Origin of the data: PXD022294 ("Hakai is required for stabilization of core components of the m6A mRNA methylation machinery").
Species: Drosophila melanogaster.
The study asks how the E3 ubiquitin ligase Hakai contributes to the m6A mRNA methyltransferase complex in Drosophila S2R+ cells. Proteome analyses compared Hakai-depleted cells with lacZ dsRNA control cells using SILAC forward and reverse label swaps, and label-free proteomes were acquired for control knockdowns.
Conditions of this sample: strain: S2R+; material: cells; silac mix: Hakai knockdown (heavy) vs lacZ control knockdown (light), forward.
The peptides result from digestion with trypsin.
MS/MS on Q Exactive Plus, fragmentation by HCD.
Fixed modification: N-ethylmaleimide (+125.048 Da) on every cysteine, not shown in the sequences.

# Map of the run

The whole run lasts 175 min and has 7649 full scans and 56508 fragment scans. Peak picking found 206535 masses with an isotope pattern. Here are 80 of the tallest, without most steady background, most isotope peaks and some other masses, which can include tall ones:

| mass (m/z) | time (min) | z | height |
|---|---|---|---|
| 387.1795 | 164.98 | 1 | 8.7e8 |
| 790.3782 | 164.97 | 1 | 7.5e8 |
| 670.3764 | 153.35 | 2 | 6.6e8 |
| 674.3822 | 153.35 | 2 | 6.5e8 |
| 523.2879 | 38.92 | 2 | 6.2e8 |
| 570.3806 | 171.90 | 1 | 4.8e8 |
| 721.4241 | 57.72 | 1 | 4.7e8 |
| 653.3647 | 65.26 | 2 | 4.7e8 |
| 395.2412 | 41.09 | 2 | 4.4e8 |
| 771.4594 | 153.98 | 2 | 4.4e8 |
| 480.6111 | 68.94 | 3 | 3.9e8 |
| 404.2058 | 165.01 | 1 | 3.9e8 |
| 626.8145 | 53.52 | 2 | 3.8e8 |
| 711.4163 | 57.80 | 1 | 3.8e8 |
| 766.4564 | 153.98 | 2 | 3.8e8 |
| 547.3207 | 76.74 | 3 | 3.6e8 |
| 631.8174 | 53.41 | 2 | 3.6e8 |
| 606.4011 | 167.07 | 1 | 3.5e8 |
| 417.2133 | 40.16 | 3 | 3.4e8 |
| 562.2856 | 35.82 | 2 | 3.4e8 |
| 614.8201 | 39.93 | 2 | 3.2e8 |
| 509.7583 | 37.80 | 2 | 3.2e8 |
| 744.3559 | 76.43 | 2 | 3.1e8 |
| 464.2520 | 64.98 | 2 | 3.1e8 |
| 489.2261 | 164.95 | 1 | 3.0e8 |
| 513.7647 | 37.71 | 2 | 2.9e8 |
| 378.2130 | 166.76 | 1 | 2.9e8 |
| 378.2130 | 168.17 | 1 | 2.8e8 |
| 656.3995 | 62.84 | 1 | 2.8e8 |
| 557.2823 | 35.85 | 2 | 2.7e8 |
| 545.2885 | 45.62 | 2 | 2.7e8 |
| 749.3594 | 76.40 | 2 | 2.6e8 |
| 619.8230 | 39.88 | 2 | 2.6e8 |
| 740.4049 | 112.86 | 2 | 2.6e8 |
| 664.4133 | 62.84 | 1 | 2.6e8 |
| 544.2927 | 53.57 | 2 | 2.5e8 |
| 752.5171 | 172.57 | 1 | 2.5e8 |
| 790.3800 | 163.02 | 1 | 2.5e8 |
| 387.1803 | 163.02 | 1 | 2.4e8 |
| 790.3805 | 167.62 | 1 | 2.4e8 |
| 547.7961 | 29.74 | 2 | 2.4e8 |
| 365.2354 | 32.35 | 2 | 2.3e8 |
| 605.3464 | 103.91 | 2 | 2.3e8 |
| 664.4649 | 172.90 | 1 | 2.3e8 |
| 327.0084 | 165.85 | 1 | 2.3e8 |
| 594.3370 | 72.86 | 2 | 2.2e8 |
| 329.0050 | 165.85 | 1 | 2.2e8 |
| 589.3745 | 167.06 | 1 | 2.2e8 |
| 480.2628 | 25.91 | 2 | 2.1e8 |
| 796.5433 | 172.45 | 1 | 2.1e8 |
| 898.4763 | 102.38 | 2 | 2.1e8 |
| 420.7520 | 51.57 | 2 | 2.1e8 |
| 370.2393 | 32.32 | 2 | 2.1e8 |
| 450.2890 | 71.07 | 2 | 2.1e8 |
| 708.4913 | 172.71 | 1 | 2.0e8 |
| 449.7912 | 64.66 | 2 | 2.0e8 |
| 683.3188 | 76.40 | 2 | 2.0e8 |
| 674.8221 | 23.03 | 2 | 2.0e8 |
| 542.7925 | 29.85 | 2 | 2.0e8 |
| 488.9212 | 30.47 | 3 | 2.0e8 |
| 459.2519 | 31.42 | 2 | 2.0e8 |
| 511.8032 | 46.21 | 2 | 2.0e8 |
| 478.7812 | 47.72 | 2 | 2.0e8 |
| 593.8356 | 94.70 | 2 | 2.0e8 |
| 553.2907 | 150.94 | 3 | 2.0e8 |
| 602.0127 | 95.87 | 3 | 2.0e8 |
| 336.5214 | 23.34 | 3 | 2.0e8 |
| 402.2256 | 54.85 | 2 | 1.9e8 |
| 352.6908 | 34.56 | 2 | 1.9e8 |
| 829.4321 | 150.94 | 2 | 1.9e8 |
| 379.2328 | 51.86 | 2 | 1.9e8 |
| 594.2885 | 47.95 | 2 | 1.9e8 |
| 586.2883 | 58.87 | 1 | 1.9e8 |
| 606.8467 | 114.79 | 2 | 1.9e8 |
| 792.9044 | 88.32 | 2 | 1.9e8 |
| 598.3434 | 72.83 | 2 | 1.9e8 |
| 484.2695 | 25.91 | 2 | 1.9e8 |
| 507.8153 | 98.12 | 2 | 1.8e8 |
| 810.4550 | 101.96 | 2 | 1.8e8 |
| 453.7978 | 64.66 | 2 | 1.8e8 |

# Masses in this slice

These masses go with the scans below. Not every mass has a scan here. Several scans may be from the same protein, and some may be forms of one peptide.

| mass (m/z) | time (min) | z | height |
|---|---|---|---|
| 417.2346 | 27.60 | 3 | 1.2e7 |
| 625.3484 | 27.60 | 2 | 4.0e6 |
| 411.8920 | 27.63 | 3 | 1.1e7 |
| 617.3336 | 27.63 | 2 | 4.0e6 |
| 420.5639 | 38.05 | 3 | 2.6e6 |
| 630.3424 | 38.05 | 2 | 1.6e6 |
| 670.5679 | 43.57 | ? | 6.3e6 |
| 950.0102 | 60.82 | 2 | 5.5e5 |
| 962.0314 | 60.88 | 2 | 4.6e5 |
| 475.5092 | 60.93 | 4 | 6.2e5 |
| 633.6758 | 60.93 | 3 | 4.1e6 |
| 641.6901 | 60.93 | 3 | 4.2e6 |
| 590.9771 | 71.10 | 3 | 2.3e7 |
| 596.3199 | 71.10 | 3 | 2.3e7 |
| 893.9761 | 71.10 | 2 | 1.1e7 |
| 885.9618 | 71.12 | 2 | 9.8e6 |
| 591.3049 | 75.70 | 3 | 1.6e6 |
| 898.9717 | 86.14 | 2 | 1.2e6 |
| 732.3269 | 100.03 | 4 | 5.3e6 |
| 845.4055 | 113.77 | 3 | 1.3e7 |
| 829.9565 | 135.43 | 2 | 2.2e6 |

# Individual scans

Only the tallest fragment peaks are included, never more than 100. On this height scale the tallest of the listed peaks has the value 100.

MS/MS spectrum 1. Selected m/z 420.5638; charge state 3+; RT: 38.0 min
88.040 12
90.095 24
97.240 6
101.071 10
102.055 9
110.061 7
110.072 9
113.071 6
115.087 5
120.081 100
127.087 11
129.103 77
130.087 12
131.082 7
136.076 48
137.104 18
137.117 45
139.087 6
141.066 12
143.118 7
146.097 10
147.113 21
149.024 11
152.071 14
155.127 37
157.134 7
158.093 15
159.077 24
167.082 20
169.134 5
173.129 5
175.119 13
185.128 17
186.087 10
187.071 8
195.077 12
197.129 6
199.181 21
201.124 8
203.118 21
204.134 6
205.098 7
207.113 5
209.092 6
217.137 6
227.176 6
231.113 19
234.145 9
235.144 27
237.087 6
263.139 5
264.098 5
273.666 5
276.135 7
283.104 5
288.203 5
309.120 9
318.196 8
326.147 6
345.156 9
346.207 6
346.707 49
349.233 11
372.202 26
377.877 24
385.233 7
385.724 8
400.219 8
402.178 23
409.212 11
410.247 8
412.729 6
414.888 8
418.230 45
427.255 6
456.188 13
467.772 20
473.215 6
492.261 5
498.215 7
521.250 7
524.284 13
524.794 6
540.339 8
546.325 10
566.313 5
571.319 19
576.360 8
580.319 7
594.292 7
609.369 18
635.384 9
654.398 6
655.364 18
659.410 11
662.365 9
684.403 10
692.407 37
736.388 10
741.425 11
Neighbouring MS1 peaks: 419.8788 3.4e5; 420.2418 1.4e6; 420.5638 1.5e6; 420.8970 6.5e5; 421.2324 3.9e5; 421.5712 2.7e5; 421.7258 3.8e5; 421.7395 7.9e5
Candidates, best first: {"[Delta:H(2)C(2)]-QGNFQIKPSSK": "40%", "other": "60%"}
Protein: H/ACA ribonucleoprotein complex subunit 4 (Nop60B, O44081), if the peptide is right
Fragment ions: y1 = 147.113, y2 = 234.145, y4 = 418.230, y5 = 546.325, y5^2 = 273.666, y6 = 659.410, y8^2 = 467.772, y9^2 = 524.794, b3 = 326.147, b4 = 473.215, y1-H2O = 129.103, y1-NH3 = 130.087, y4-H2O = 400.219, y7-H2O^2 = 385.233, y7-NH3^2 = 385.724, b2-NH3 = 195.077, b3-NH3 = 309.120, b4-NH3 = 456.188, b7-H2O^2 = 412.729, a1 = 127.087, parent-NH3^3 = 414.888, immonium Q = 101.071, immonium F = 120.081

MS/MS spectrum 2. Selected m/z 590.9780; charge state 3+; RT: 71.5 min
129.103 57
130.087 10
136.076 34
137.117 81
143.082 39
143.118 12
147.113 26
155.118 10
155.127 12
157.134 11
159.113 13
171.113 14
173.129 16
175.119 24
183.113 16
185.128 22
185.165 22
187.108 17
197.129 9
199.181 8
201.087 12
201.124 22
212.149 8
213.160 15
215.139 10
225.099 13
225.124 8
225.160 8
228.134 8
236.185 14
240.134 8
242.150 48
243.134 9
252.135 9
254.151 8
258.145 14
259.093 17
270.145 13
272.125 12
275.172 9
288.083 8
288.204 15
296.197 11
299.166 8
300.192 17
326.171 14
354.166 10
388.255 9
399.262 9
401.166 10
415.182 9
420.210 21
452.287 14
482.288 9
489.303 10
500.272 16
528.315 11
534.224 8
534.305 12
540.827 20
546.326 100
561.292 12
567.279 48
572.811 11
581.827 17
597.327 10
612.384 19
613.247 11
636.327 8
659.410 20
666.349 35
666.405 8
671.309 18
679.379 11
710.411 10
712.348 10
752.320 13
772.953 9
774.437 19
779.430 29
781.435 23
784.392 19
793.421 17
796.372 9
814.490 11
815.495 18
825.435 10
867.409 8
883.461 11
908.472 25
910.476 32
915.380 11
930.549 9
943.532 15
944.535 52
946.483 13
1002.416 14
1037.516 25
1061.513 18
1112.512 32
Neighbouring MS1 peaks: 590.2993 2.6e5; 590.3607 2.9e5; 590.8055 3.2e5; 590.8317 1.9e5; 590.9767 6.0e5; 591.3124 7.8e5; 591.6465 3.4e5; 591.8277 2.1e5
Candidates, best first: {"IKEEPLDGDDIGTLQK": "99%"}
Protein: H/ACA ribonucleoprotein complex subunit 4 (Nop60B, O44081)
Fragment ions: y1 = 147.113, y2 = 275.172, y3 = 388.255, y4 = 489.303, y5 = 546.326, y6 = 659.410, y7 = 774.437, y9 = 946.483, y10 = 1061.513, y12^2 = 636.327, b4 = 500.272, b5 = 597.327, b5^2 = 299.166, b6 = 710.411, b7 = 825.435, b10 = 1112.512, y1-H2O = 129.103, y1-NH3 = 130.087, y2-NH3 = 258.145, y5-H2O = 528.315, b2-NH3 = 225.160, int DGD = 288.083, int PLD = 326.171, int LDGD = 401.166, int PLDGDD = 613.247

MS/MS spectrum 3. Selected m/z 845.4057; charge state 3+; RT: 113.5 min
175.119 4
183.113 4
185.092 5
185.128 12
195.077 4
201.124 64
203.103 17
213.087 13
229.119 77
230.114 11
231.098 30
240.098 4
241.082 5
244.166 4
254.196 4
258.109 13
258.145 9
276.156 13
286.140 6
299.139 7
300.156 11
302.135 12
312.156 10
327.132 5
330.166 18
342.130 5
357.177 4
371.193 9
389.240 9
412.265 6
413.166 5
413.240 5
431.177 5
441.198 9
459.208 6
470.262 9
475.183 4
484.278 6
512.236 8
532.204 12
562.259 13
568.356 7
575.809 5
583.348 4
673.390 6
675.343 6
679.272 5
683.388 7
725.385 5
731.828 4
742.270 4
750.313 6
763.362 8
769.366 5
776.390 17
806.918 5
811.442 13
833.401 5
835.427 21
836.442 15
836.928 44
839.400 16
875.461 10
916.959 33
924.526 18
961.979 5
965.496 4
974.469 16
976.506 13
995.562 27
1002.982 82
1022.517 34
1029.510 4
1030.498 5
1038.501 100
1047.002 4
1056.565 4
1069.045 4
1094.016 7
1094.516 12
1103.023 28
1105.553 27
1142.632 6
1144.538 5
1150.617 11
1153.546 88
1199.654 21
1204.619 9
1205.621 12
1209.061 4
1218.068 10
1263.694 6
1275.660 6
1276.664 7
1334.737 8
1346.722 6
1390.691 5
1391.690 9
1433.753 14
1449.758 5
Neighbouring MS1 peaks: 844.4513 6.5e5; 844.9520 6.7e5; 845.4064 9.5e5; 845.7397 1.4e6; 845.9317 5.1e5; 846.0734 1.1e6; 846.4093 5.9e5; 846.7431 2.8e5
Candidates, best first: unassigned

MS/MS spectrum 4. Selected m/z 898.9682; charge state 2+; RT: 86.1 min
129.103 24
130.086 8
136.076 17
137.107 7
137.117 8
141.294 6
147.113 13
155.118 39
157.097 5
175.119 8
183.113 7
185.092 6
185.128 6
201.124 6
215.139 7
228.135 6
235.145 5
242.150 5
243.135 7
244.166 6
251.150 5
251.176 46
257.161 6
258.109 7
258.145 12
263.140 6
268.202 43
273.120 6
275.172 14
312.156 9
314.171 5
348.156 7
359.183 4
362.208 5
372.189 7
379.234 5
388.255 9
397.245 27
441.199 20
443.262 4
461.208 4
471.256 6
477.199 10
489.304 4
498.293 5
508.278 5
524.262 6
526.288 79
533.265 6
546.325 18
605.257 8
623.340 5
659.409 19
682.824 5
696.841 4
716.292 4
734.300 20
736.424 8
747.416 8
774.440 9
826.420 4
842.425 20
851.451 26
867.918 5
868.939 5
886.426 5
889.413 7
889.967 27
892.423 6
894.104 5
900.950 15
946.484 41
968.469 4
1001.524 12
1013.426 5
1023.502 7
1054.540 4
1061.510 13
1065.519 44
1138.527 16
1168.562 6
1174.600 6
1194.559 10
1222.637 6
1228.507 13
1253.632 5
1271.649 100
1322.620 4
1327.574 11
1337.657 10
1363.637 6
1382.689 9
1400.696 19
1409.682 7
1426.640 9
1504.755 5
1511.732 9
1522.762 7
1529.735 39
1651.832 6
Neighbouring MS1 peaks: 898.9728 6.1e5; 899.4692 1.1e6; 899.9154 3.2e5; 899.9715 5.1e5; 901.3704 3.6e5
Relative to scan 2, the neutral mass is about 26.01 Da heavier. The peaks in common include scan 2's y2, y3, y4, y5, y6, y7, y9 and y10. Moved by the same mass: scan 2's b4 to 526.288, b5 to 623.340, b6 to 736.424, b7 to 851.451, b10 to 1138.527.
Candidates, best first: {"[Delta:H(2)C(2)]-IKEEPLDGDDIGTLQK": "80%", "other": "20%"}
Protein: H/ACA ribonucleoprotein complex subunit 4 (Nop60B, O44081), if the peptide is right
Fragment ions: y1 = 147.113, y2 = 275.172, y3 = 388.255, y4 = 489.304, y5 = 546.325, y6 = 659.409, y7 = 774.440, y9 = 946.484, y10 = 1061.510, y11 = 1174.600, y12 = 1271.649, y13 = 1400.696, y14 = 1529.735, b2 = 268.202, b3 = 397.245, b4 = 526.288, b5 = 623.340, b6 = 736.424, b7 = 851.451, b9 = 1023.502, b10 = 1138.527, b13 = 1409.682, b14 = 1522.762, y1-H2O = 129.103, y1-NH3 = 130.086, y2-H2O = 257.161, y2-NH3 = 258.145, y12-H2O = 1253.632, y13-H2O = 1382.689, y14-H2O = 1511.732, b2-NH3 = 251.176, b3-H2O = 379.234, b4-H2O = 508.278, b14-H2O = 1504.755, a4 = 498.293, parent-H2O^2 = 889.967, int TL = 215.139, int LQ = 242.150

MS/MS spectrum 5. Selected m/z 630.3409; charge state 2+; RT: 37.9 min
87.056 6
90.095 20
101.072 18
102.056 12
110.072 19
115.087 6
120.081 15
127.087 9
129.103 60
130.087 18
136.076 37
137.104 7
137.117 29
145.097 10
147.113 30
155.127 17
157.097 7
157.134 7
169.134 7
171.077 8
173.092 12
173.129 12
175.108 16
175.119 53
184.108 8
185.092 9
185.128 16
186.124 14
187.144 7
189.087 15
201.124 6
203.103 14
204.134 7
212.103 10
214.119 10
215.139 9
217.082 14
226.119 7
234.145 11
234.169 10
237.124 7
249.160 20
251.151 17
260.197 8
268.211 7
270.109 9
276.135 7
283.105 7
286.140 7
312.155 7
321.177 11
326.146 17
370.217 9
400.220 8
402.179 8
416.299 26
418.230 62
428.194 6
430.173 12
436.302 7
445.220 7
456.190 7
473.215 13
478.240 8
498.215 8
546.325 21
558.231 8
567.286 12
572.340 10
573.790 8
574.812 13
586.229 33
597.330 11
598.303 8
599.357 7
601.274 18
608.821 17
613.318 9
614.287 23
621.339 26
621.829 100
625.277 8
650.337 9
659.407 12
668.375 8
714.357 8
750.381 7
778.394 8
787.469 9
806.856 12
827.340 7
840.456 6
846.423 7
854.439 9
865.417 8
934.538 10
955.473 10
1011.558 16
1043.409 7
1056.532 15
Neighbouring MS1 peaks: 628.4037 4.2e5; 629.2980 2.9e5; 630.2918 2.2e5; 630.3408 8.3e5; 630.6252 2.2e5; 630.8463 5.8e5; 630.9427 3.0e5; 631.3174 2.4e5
Candidates, best first: {"[Delta:H(2)C(2)]-QGNFQIKPSSK": "90%"}
Protein: H/ACA ribonucleoprotein complex subunit 4 (Nop60B, O44081)
Fragment ions: y1 = 147.113, y2 = 234.145, y3 = 321.177, y4 = 418.230, y5 = 546.325, y6 = 659.407, y7 = 787.469, y8 = 934.538, b2 = 212.103, b3 = 326.146, b4 = 473.215, b5 = 601.274, b6 = 714.357, y1-H2O = 129.103, y1-NH3 = 130.087, y4-H2O = 400.220, b4-NH3 = 456.190, a1 = 127.087, a2 = 184.108, a4 = 445.220, parent-H2O^2 = 621.339, parent-NH3^2 = 621.829, immonium N = 87.056, immonium Q = 101.072, immonium F = 120.081

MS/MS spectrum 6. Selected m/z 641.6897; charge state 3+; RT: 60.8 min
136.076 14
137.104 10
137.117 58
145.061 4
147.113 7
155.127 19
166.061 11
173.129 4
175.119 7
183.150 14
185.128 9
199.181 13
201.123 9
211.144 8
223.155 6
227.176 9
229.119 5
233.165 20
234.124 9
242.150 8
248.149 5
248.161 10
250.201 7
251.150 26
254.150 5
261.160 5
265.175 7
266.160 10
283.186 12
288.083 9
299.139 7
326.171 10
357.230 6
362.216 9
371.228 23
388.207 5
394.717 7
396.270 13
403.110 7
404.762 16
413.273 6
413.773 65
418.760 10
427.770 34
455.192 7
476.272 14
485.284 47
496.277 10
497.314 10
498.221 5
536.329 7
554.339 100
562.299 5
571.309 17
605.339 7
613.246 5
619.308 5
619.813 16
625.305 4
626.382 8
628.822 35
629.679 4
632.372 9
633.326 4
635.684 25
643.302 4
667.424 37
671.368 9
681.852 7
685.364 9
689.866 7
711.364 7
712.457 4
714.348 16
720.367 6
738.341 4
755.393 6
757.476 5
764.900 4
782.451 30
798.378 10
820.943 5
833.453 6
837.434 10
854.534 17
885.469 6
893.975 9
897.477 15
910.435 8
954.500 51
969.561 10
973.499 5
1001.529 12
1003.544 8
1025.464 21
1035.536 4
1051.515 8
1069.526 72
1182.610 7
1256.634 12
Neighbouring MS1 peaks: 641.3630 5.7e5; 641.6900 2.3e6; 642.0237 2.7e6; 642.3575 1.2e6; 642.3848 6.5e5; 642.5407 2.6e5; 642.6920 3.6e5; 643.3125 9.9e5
Candidates, best first: {"K[Label:13C(6)15N(2)]IK[Label:13C(6)15N(2)]EEPLDGDDIGTLQK[Label:13C(6)15N(2)]": "99%"}
Protein: H/ACA ribonucleoprotein complex subunit 4 (Nop60B, O44081)
Fragment ions: y1 = 155.127, y2 = 283.186, y3 = 396.270, y4 = 497.314, y5 = 554.339, y6 = 667.424, y7 = 782.451, y8 = 897.477, y9 = 954.500, y10 = 1069.526, y11 = 1182.610, y15^2 = 837.434, y16^2 = 893.975, b2 = 250.201, b6^2 = 371.228, b7 = 854.534, b7^2 = 427.770, b8 = 969.561, b8^2 = 485.284, b10^2 = 571.309, b11 = 1256.634, b11^2 = 628.822, b12^2 = 685.364, b15^2 = 820.943, y1-H2O = 137.117, y2-H2O = 265.175, y2-NH3 = 266.160, y5-H2O = 536.329, y10-H2O = 1051.515, y16-NH3^2 = 885.469, b5-H2O = 626.382, b7-H2O^2 = 418.760, b10-H2O^2 = 562.299, b11-H2O^2 = 619.813, b14-H2O^2 = 755.393, parent-H2O^3 = 635.684, int PL-CO = 183.150, int LD-CO = 201.123, int PL = 211.144, int LD = 229.119, int LQ = 242.150, int DGD = 288.083, int PLD = 326.171, int DGDD = 403.110, int PLDGD = 498.221, int PLDGDD = 613.246

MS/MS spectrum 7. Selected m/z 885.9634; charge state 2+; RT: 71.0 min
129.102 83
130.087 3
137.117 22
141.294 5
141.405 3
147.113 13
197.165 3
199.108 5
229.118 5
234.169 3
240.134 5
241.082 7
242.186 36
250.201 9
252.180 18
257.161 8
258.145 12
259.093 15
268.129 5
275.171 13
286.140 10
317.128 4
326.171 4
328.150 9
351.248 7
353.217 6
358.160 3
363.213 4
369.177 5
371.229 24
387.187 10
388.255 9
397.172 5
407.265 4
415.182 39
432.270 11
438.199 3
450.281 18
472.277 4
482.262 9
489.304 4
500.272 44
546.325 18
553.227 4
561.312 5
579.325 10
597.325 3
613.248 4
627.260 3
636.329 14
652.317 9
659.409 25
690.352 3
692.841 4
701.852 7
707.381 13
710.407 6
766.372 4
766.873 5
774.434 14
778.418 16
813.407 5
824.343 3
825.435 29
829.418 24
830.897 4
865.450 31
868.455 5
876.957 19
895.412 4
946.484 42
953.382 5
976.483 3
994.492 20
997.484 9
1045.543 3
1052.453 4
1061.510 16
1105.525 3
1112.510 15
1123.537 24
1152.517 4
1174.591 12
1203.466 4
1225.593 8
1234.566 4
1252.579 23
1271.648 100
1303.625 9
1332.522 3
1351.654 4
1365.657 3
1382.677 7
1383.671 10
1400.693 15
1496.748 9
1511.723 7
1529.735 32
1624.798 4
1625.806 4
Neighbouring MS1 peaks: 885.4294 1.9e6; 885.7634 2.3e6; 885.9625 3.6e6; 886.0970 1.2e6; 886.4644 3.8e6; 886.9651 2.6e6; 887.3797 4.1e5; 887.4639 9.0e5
Same neutral mass as scan 2, in a different charge state and at about the same time. Recurring here: scan 2's y3, y4, y5, y6, y7, y9, y10 and y12^2.
Candidates, best first: {"IKEEPLDGDDIGTLQK": "99%"}
Protein: H/ACA ribonucleoprotein complex subunit 4 (Nop60B, O44081)
Fragment ions: y1 = 147.113, y2 = 275.171, y3 = 388.255, y4 = 489.304, y5 = 546.325, y6 = 659.409, y7 = 774.434, y9 = 946.484, y10 = 1061.510, y11 = 1174.591, y12 = 1271.648, y12^2 = 636.329, y13 = 1400.693, y14 = 1529.735, y15^2 = 829.418, b2 = 242.186, b3 = 371.229, b4 = 500.272, b5 = 597.325, b6 = 710.407, b7 = 825.435, b9 = 997.484, b10 = 1112.510, b11 = 1225.593, b13 = 1383.671, b14 = 1496.748, b15 = 1624.798, y1-H2O = 129.102, y1-NH3 = 130.087, y2-H2O = 257.161, y2-NH3 = 258.145, y4-NH3 = 472.277, y13-H2O = 1382.677, y14-H2O = 1511.723, b3-H2O = 353.217, b4-H2O = 482.262, b13-H2O = 1365.657, parent-H2O^2 = 876.957, int LD = 229.118, int EE-H2O = 241.082, int EE = 259.093, int LDG = 286.140, int PLD = 326.171, int KEE-H2O = 369.177, int KEE = 387.187, int PLDGDD = 613.248, b15 M+1 = 1625.806

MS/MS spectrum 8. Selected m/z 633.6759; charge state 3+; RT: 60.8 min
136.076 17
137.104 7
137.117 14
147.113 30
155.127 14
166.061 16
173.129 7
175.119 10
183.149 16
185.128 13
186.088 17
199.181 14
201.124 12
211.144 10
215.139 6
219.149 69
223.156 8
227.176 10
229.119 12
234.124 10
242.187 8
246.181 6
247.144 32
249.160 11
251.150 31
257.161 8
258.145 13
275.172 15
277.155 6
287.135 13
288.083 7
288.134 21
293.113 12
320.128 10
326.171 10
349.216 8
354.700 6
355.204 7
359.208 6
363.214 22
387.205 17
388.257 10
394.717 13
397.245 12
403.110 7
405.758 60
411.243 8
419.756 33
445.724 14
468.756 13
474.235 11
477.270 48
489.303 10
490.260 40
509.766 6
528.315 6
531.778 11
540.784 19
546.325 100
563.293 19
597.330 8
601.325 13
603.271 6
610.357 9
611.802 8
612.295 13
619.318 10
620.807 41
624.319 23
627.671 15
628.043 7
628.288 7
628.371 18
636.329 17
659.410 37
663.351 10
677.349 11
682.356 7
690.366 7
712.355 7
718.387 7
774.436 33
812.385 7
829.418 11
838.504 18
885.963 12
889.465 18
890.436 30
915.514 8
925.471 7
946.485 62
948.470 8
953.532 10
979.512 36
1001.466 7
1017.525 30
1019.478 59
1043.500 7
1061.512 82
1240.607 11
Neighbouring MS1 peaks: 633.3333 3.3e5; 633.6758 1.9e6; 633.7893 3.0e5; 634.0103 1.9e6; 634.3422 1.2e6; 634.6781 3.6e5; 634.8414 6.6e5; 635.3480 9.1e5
Compared with scan 7, the neutral mass is about 128.09 Da heavier. The peaks in common include that scan's y4, y5, y6, y7, y9, y10, y12^2 and y15^2. Moved by the same mass: scan 7's b4 to 628.371 (b5 here), b6 to 838.504 (b7 here), b7 to 953.532 (b8 here), b10 to 1240.607 (b11 here).
Candidates, best first: {"KIKEEPLDGDDIGTLQK": "99%"}
Protein: H/ACA ribonucleoprotein complex subunit 4 (Nop60B, O44081)
Fragment ions: y1 = 147.113, y2 = 275.172, y3 = 388.257, y4 = 489.303, y5 = 546.325, y6 = 659.410, y7 = 774.436, y8 = 889.465, y9 = 946.485, y10 = 1061.512, y12^2 = 636.329, y15^2 = 829.418, y16^2 = 885.963, b2 = 242.187, b5 = 628.371, b6^2 = 363.214, b7 = 838.504, b7^2 = 419.756, b8 = 953.532, b8^2 = 477.270, b10^2 = 563.293, b11 = 1240.607, b11^2 = 620.807, b12^2 = 677.349, y2-H2O = 257.161, y2-NH3 = 258.145, y5-H2O = 528.315, y10-H2O = 1043.500, b5-H2O = 610.357, b6-NH3^2 = 354.700, b7-NH3^2 = 411.243, b8-NH3^2 = 468.756, b11-H2O^2 = 611.802, b11-NH3^2 = 612.295, parent-H2O^3 = 627.671, int PL-CO = 183.149, int LD-CO = 201.124, int PL = 211.144, int TL = 215.139, int LD = 229.119, int DGD = 288.083, int PLD = 326.171, int DGDD = 403.110

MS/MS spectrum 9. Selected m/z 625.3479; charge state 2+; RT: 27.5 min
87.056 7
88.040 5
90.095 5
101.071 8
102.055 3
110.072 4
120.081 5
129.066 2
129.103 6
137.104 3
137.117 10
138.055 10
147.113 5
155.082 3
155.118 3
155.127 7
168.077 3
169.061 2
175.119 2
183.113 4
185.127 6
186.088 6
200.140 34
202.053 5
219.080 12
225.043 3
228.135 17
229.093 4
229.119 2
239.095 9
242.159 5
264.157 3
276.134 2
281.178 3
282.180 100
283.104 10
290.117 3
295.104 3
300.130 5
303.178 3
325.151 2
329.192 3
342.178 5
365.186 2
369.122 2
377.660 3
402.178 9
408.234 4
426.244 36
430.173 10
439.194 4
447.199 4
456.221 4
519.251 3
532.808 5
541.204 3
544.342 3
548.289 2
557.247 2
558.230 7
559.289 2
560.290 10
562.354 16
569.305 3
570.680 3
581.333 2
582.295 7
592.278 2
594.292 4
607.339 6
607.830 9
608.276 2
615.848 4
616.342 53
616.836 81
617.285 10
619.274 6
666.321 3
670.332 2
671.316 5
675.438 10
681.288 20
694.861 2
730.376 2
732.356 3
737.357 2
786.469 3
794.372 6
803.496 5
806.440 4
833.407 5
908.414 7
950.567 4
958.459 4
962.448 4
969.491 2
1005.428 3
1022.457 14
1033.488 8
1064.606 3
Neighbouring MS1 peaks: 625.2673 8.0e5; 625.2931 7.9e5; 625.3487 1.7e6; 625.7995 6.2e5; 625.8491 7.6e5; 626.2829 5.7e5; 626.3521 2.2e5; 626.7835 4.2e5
Candidates, best first: {"QGNFQIK[Label:13C(6)15N(2)]PSSK[Label:13C(6)15N(2)]": "99%"}
Protein: H/ACA ribonucleoprotein complex subunit 4 (Nop60B, O44081)
Fragment ions: y1 = 155.127, y2 = 242.159, y3 = 329.192, y4 = 426.244, y5 = 562.354, y6 = 675.438, y7 = 803.496, y8 = 950.567, y9 = 1064.606, y9^2 = 532.808, b2 = 186.088, b3 = 300.130, b4 = 447.199, b10^2 = 548.289, y1-H2O = 137.117, y4-H2O = 408.234, y5-H2O = 544.342, y7-NH3 = 786.469, b2-H2O = 168.077, b2-NH3 = 169.061, b3-NH3 = 283.104, b4-NH3 = 430.173, b5-H2O = 557.247, b5-NH3 = 558.230, b6-H2O = 670.332, b6-NH3 = 671.316, b7-H2O = 806.440, a1 = 101.071, parent-H2O^2 = 616.342, parent-NH3^2 = 616.836, immonium N = 87.056, immonium F = 120.081

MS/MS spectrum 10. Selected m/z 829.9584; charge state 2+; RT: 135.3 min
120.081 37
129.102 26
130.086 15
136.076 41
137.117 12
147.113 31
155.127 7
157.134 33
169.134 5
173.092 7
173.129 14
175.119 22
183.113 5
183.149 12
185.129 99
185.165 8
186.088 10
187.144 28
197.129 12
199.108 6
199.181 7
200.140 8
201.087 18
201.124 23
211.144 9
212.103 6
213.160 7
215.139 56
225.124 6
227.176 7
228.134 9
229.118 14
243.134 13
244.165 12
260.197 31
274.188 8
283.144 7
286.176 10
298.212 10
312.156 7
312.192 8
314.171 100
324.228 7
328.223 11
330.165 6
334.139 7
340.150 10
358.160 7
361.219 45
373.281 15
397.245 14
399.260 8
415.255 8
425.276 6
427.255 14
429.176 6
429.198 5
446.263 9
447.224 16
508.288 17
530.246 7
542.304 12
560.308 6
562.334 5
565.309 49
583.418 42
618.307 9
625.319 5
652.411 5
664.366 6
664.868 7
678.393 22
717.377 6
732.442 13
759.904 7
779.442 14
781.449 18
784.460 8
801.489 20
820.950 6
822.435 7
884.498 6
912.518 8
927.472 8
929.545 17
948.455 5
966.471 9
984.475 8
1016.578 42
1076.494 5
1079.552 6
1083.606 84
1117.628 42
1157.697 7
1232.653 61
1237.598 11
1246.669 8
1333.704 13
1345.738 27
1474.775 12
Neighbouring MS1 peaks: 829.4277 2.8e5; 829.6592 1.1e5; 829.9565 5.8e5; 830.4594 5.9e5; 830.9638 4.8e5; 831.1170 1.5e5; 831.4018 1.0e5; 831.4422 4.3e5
Candidates, best first: {"IAELDTSQW[Dioxidation]PLLLK": "90%"}
Protein: H/ACA ribonucleoprotein complex subunit 4 (Nop60B, O44081)
Fragment ions: y1 = 147.113, y2 = 260.197, y3 = 373.281, y5 = 583.418, y6 = 801.489, y7 = 929.545, y8 = 1016.578, y9 = 1117.628, y10 = 1232.653, y11 = 1345.738, y12 = 1474.775, b2 = 185.129, b3 = 314.171, b4 = 427.255, b9 = 1076.494, y1-H2O = 129.102, y1-NH3 = 130.086, y6-NH3 = 784.460, y7-NH3 = 912.518, y11-H2O^2 = 664.366, b6-H2O = 625.319, a2 = 157.134, a3 = 286.176, a4 = 399.260, parent-H2O^2 = 820.950, int LDT-H2O = 312.156, int PLL = 324.228, int LDT = 330.165, int ELD-H2O = 340.150, int ELD = 358.160, int AELD = 429.198, y11-H2O^2 M+1 = 664.868

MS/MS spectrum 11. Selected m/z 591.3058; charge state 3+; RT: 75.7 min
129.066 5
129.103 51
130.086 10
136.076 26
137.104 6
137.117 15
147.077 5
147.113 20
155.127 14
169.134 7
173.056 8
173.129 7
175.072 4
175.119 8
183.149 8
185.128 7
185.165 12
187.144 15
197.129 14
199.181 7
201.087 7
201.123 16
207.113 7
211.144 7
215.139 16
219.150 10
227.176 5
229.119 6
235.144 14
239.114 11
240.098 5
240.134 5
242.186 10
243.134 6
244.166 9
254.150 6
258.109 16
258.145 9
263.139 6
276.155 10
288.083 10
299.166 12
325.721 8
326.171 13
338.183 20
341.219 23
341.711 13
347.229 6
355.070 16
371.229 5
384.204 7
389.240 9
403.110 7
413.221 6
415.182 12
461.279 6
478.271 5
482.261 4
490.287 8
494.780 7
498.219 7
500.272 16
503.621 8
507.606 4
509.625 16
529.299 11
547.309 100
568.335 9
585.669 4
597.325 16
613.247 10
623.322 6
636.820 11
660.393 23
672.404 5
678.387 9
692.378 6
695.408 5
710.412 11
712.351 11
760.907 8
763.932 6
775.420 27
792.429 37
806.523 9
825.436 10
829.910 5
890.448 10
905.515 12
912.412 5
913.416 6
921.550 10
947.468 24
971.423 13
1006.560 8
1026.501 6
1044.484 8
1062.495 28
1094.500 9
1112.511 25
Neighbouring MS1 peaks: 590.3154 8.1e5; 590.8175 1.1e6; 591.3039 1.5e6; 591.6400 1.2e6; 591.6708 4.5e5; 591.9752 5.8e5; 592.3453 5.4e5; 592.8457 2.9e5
Against scan 7, this peptide measures about 0.98 Da heavier. Shared peaks include scan 7's b2, b3, b4, b5, b6, b7, b10 and y1. Shifted by that mass: scan 7's y2 to 276.155, y3 to 389.240, y4 to 490.287, y5 to 547.309, y6 to 660.393.
Candidates, best first: {"IKEEPLDGDDIGTLQ[Deamidated]K": "99%"}
Protein: H/ACA ribonucleoprotein complex subunit 4 (Nop60B, O44081)
Fragment ions: y1 = 147.113, y2 = 276.155, y3 = 389.240, y4 = 490.287, y5 = 547.309, y6 = 660.393, y7 = 775.420, y8 = 890.448, y9 = 947.468, y10 = 1062.495, y12^2 = 636.820, y15^2 = 829.910, b2 = 242.186, b3 = 371.229, b4 = 500.272, b5 = 597.325, b5^2 = 299.166, b6 = 710.412, b7 = 825.436, b7^2 = 413.221, b10 = 1112.511, y1-H2O = 129.103, y1-NH3 = 130.086, y2-H2O = 258.145, y5-H2O = 529.299, y10-H2O = 1044.484, b4-H2O = 482.261, b10-H2O = 1094.500, int DGD = 288.083, int PLD = 326.171, int DGDD = 403.110, int PLDGD = 498.219, int PLDGDD = 613.247

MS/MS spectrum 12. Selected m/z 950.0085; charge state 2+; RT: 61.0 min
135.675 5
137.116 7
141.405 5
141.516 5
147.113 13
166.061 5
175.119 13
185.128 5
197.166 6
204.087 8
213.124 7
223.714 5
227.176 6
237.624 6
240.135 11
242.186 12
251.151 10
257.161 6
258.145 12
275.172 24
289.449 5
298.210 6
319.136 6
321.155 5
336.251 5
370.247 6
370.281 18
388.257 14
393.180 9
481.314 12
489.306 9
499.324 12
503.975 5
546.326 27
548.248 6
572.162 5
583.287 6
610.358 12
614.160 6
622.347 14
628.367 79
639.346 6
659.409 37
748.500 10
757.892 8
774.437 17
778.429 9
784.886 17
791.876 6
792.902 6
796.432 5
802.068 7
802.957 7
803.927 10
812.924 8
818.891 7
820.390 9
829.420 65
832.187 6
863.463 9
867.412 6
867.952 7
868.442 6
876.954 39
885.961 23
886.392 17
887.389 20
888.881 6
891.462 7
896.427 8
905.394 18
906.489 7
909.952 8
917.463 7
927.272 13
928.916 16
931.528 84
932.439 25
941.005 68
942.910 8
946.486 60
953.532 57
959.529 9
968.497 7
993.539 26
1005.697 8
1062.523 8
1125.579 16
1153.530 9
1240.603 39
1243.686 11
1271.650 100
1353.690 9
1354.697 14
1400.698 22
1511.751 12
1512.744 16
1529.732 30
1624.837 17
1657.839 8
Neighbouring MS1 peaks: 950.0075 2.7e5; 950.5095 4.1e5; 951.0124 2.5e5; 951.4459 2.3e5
The same neutral mass as scan 8, at another charge and at about the same time. The peaks in common include scan 8's y3, y4, y5, y6, y7, y9, y15^2 and y16^2.
Candidates, best first: {"KIKEEPLDGDDIGTLQK": "99%"}
Protein: H/ACA ribonucleoprotein complex subunit 4 (Nop60B, O44081)
Fragment ions: y1 = 147.113, y2 = 275.172, y3 = 388.257, y4 = 489.306, y5 = 546.326, y6 = 659.409, y7 = 774.437, y9 = 946.486, y12 = 1271.650, y13 = 1400.698, y14 = 1529.732, y15 = 1657.839, y15^2 = 829.420, y16^2 = 885.961, b2 = 242.186, b3 = 370.281, b4 = 499.324, b5 = 628.367, b8 = 953.532, b10 = 1125.579, b11 = 1240.603, b12 = 1353.690, b14 = 1511.751, b15 = 1624.837, b15^2 = 812.924, b16^2 = 876.954, y2-H2O = 257.161, y2-NH3 = 258.145, y3-H2O = 370.247, b4-H2O = 481.314, b5-H2O = 610.358, b15-H2O^2 = 803.927, b16-H2O^2 = 867.952, b16-NH3^2 = 868.442, parent-H2O^2 = 941.005, b12 M+1 = 1354.697, b14 M+1 = 1512.744

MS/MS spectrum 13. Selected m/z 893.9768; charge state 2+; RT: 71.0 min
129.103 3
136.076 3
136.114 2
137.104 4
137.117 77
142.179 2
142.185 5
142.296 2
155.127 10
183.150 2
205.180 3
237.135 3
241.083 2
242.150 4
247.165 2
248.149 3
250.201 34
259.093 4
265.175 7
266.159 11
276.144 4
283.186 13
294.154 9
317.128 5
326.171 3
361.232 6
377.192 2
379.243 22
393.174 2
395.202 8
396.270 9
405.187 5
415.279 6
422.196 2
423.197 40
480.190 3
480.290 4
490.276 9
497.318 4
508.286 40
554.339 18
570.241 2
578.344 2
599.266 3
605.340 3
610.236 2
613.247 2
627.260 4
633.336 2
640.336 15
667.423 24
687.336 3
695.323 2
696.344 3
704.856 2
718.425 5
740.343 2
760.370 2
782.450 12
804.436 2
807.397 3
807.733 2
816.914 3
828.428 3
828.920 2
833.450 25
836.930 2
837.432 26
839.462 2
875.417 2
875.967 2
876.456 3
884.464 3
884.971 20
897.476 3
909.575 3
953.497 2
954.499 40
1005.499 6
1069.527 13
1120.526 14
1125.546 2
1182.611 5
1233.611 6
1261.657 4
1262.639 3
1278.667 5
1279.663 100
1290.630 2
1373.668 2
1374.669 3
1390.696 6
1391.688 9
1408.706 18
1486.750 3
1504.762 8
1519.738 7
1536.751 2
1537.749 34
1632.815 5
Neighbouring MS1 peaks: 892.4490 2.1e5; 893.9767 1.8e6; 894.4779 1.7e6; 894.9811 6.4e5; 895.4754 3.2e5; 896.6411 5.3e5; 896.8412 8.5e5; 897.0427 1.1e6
Relative to scan 6, this peptide measures about 136.11 Da lighter. The peaks in common include scan 6's y5, y6, y7, y8, y9, y10, y11 and y15^2. Moved by the same mass: scan 6's b7 to 718.425 (b6 here), b8 to 833.450 (b7 here), b11 to 1120.526 (b10 here).
Candidates, best first: {"IK[Label:13C(6)15N(2)]EEPLDGDDIGTLQK[Label:13C(6)15N(2)]": "99%"}
Protein: H/ACA ribonucleoprotein complex subunit 4 (Nop60B, O44081)
Fragment ions: y1 = 155.127, y2 = 283.186, y3 = 396.270, y4 = 497.318, y5 = 554.339, y6 = 667.423, y7 = 782.450, y8 = 897.476, y9 = 954.499, y10 = 1069.527, y11 = 1182.611, y12 = 1279.663, y12^2 = 640.336, y13 = 1408.706, y13^2 = 704.856, y14 = 1537.749, y15^2 = 837.432, b2 = 250.201, b3 = 379.243, b4 = 508.286, b5 = 605.340, b6 = 718.425, b7 = 833.450, b9 = 1005.499, b10 = 1120.526, b11 = 1233.611, b12 = 1290.630, b13 = 1391.688, b13^2 = 696.344, b14 = 1504.762, b15 = 1632.815, b15^2 = 816.914, y1-H2O = 137.117, y2-H2O = 265.175, y2-NH3 = 266.159, y4-NH3 = 480.290, y12-H2O = 1261.657, y12-NH3 = 1262.639, y13-H2O = 1390.696, y14-H2O = 1519.738, y14-H2O^2 = 760.370, y15-H2O^2 = 828.428, y15-NH3^2 = 828.920, b3-H2O = 361.232, b4-H2O = 490.276, b13-H2O = 1373.668, b13-H2O^2 = 687.336, b14-H2O = 1486.750, parent-H2O^2 = 884.971, int EE-H2O = 241.083, int LQ = 242.150, int EE = 259.093, int PLD = 326.171, int K[Label:13C(6)15N(2)]EE-H2O = 377.192, int K[Label:13C(6)15N(2)]EE = 395.202, int PLDGDD = 613.247, b13-H2O M+1 = 1374.669

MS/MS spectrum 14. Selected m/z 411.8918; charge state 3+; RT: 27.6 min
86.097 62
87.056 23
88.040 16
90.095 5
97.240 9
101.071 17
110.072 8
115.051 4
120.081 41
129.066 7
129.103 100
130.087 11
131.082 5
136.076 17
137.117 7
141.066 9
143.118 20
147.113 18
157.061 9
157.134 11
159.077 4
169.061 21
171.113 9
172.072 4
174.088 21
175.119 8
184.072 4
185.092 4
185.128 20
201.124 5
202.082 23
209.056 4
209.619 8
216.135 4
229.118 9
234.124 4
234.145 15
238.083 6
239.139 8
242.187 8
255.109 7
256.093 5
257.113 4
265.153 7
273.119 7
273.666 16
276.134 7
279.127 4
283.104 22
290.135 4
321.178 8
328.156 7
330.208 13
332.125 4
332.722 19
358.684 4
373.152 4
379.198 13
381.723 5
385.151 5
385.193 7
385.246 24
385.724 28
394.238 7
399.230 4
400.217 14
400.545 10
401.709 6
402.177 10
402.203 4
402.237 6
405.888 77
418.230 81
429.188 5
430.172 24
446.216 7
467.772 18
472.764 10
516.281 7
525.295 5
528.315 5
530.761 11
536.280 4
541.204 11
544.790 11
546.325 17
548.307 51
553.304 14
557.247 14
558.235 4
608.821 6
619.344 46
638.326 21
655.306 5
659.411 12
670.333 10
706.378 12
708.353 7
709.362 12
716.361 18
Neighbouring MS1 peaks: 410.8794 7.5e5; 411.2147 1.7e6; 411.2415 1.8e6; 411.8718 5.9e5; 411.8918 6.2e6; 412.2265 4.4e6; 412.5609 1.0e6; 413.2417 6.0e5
Relative to scan 5, the neutral mass is about 26.01 Da lighter. Recurring here: scan 5's y1, y2, y3, y4, y5 and y6.
Candidates, best first: {"QGNFQIKPSSK": "99%"}
Protein: H/ACA ribonucleoprotein complex subunit 4 (Nop60B, O44081)
Fragment ions: y1 = 147.113, y2 = 234.145, y3 = 321.178, y4 = 418.230, y4^2 = 209.619, y5 = 546.325, y5^2 = 273.666, y6 = 659.411, y6^2 = 330.208, y7^2 = 394.238, y8^2 = 467.772, y10^2 = 553.304, y1-H2O = 129.103, y1-NH3 = 130.087, y2-H2O = 216.135, y4-H2O = 400.217, y5-H2O = 528.315, y5-NH3^2 = 265.153, y7-NH3^2 = 385.724, y9-NH3^2 = 516.281, y10-NH3^2 = 544.790, b2-NH3 = 169.061, b3-NH3 = 283.104, b4-H2O = 429.188, b4-NH3 = 430.172, b5-H2O = 557.247, b5-NH3 = 558.235, b6-H2O = 670.333, a1 = 101.071, parent-H2O^3 = 405.888, int GN = 172.072, int PS = 185.092, int IK = 242.187, int FQ = 276.134, immonium L/I = 86.097, immonium N = 87.056, immonium F = 120.081

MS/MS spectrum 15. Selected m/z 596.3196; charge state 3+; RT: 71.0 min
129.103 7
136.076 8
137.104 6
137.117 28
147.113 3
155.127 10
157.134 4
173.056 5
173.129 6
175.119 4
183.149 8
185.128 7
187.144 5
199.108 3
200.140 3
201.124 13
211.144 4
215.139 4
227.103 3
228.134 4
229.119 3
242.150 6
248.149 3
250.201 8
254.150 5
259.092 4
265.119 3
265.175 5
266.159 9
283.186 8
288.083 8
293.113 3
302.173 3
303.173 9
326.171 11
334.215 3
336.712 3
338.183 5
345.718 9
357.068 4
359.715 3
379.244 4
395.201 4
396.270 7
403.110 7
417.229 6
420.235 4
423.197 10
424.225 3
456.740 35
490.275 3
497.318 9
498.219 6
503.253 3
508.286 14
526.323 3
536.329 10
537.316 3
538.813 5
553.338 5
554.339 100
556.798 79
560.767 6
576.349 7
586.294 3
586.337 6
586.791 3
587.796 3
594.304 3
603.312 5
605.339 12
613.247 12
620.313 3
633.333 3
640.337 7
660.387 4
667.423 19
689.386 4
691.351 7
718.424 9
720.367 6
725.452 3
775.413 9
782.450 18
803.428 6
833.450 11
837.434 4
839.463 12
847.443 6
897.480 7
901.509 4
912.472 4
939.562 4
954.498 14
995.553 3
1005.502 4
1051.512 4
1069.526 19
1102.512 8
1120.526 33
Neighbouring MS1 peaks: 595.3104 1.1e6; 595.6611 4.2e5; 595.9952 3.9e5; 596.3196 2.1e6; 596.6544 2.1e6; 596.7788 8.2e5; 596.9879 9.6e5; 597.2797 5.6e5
Same neutral mass as scan 13, in a different charge state and at about the same time. Recurring here: that scan's y5, y6, y7, y8, y9, y10, y12^2 and y15^2.
Candidates, best first: {"IK[Label:13C(6)15N(2)]EEPLDGDDIGTLQK[Label:13C(6)15N(2)]": "99%"}
Protein: H/ACA ribonucleoprotein complex subunit 4 (Nop60B, O44081)
Fragment ions: y1 = 155.127, y2 = 283.186, y3 = 396.270, y4 = 497.318, y5 = 554.339, y6 = 667.423, y6^2 = 334.215, y7 = 782.450, y8 = 897.480, y9 = 954.498, y10 = 1069.526, y12^2 = 640.337, y15^2 = 837.434, b2 = 250.201, b3 = 379.244, b4 = 508.286, b5 = 605.339, b5^2 = 303.173, b6 = 718.424, b6^2 = 359.715, b7 = 833.450, b7^2 = 417.229, b9 = 1005.502, b9^2 = 503.253, b10 = 1120.526, b10^2 = 560.767, y1-H2O = 137.117, y2-H2O = 265.175, y2-NH3 = 266.159, y5-H2O = 536.329, y5-NH3 = 537.316, y10-H2O = 1051.512, b4-H2O = 490.275, b10-H2O = 1102.512, int DG = 173.056, int PL-CO = 183.149, int TL-CO = 187.144, int EP-CO = 199.108, int LD-CO = 201.124, int PL = 211.144, int TL = 215.139, int EP = 227.103, int LD = 229.119, int LQ = 242.150, int EE = 259.092, int DGD = 288.083, int PLD = 326.171, int K[Label:13C(6)15N(2)]EE = 395.201, int DGDD = 403.110, int PLDGD = 498.219, int PLDGDD = 613.247

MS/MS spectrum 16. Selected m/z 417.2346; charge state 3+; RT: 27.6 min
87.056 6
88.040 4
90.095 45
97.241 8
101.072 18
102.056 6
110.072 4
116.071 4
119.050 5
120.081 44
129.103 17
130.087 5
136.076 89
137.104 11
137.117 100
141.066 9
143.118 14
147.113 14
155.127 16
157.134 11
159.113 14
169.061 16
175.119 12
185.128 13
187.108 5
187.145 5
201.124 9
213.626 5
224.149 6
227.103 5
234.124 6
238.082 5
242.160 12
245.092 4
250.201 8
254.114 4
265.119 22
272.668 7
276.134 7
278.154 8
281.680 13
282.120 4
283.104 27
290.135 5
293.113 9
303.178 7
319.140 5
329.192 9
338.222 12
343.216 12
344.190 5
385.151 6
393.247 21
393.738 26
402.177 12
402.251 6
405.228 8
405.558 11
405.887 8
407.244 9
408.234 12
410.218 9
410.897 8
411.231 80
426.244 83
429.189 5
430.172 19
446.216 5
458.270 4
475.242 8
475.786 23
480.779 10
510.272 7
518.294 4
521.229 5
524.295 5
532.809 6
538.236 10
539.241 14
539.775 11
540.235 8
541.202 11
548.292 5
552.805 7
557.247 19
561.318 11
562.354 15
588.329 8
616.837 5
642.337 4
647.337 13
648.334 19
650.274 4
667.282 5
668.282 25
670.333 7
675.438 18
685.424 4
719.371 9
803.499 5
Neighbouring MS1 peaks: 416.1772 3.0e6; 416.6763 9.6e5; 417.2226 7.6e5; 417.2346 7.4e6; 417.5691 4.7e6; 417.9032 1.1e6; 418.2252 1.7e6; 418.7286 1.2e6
The same neutral mass as scan 9, at another charge and at about the same time. The peaks in common include that scan's y1, y2, y3, y4, y5, y6, y7 and y9^2.
Candidates, best first: {"QGNFQIK[Label:13C(6)15N(2)]PSSK[Label:13C(6)15N(2)]": "99%"}
Protein: H/ACA ribonucleoprotein complex subunit 4 (Nop60B, O44081)
Fragment ions: y1 = 155.127, y2 = 242.160, y3 = 329.192, y4 = 426.244, y4^2 = 213.626, y5 = 562.354, y5^2 = 281.680, y6 = 675.438, y6^2 = 338.222, y7 = 803.499, y7^2 = 402.251, y8^2 = 475.786, y9^2 = 532.809, y10^2 = 561.318, b10^2 = 548.292, y1-H2O = 137.117, y2-H2O = 224.149, y4-H2O = 408.234, y7-H2O^2 = 393.247, y7-NH3^2 = 393.738, y9-NH3^2 = 524.295, y10-NH3^2 = 552.805, b2-NH3 = 169.061, b3-H2O = 282.120, b3-NH3 = 283.104, b4-H2O = 429.189, b4-NH3 = 430.172, b5-H2O = 557.247, b6-H2O = 670.333, b10-NH3^2 = 539.775, a1 = 101.072, parent-H2O^3 = 411.231, int IK[Label:13C(6)15N(2)] = 250.201, int FQ = 276.134, int GNF = 319.140, immonium N = 87.056, immonium F = 120.081

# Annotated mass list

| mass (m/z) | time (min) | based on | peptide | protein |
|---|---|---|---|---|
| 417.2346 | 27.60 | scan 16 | QGNFQIK[Label:13C(6)15N(2)]PSSK[Label:13C(6)15N(2)] | Nop60B |
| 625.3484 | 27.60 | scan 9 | QGNFQIK[Label:13C(6)15N(2)]PSSK[Label:13C(6)15N(2)] | Nop60B |
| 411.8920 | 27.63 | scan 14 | QGNFQIKPSSK | Nop60B |
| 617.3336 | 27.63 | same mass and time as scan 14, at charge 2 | QGNFQIKPSSK | Nop60B |
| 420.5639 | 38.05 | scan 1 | [Delta:H(2)C(2)]-QGNFQIKPSSK (only a guess) | Nop60B, if the peptide is right |
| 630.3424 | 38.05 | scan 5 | [Delta:H(2)C(2)]-QGNFQIKPSSK | Nop60B |
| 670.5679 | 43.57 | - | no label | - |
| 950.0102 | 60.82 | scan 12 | KIKEEPLDGDDIGTLQK | Nop60B |
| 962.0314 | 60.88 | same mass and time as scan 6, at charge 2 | K[Label:13C(6)15N(2)]IK[Label:13C(6)15N(2)]EEPLDGDDIGTLQK[Label:13C(6)15N(2)] | Nop60B |
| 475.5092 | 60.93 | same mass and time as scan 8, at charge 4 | KIKEEPLDGDDIGTLQK | Nop60B |
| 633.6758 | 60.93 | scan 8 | KIKEEPLDGDDIGTLQK | Nop60B |
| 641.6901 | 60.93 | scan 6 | K[Label:13C(6)15N(2)]IK[Label:13C(6)15N(2)]EEPLDGDDIGTLQK[Label:13C(6)15N(2)] | Nop60B |
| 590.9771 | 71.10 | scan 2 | IKEEPLDGDDIGTLQK | Nop60B |
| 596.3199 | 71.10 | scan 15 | IK[Label:13C(6)15N(2)]EEPLDGDDIGTLQK[Label:13C(6)15N(2)] | Nop60B |
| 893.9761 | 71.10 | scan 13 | IK[Label:13C(6)15N(2)]EEPLDGDDIGTLQK[Label:13C(6)15N(2)] | Nop60B |
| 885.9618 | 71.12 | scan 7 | IKEEPLDGDDIGTLQK | Nop60B |
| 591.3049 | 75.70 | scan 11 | IKEEPLDGDDIGTLQ[Deamidated]K | Nop60B |
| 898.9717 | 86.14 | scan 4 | [Delta:H(2)C(2)]-IKEEPLDGDDIGTLQK (uncertain) | Nop60B, if the peptide is right |
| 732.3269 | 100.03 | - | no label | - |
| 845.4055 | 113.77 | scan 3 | no label | - |
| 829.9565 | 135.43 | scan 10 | IAELDTSQW[Dioxidation]PLLLK | Nop60B |

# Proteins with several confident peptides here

- Scans 2, 5, 6, 7, 8, 9, 10, 11, 12, 13, 14, 15 and 16: 4 peptides of H/ACA ribonucleoprotein complex subunit 4 (Nop60B, O44081). These scans cover residues 14-55 of its 508 residues. Scans 1 and 4 may belong here too.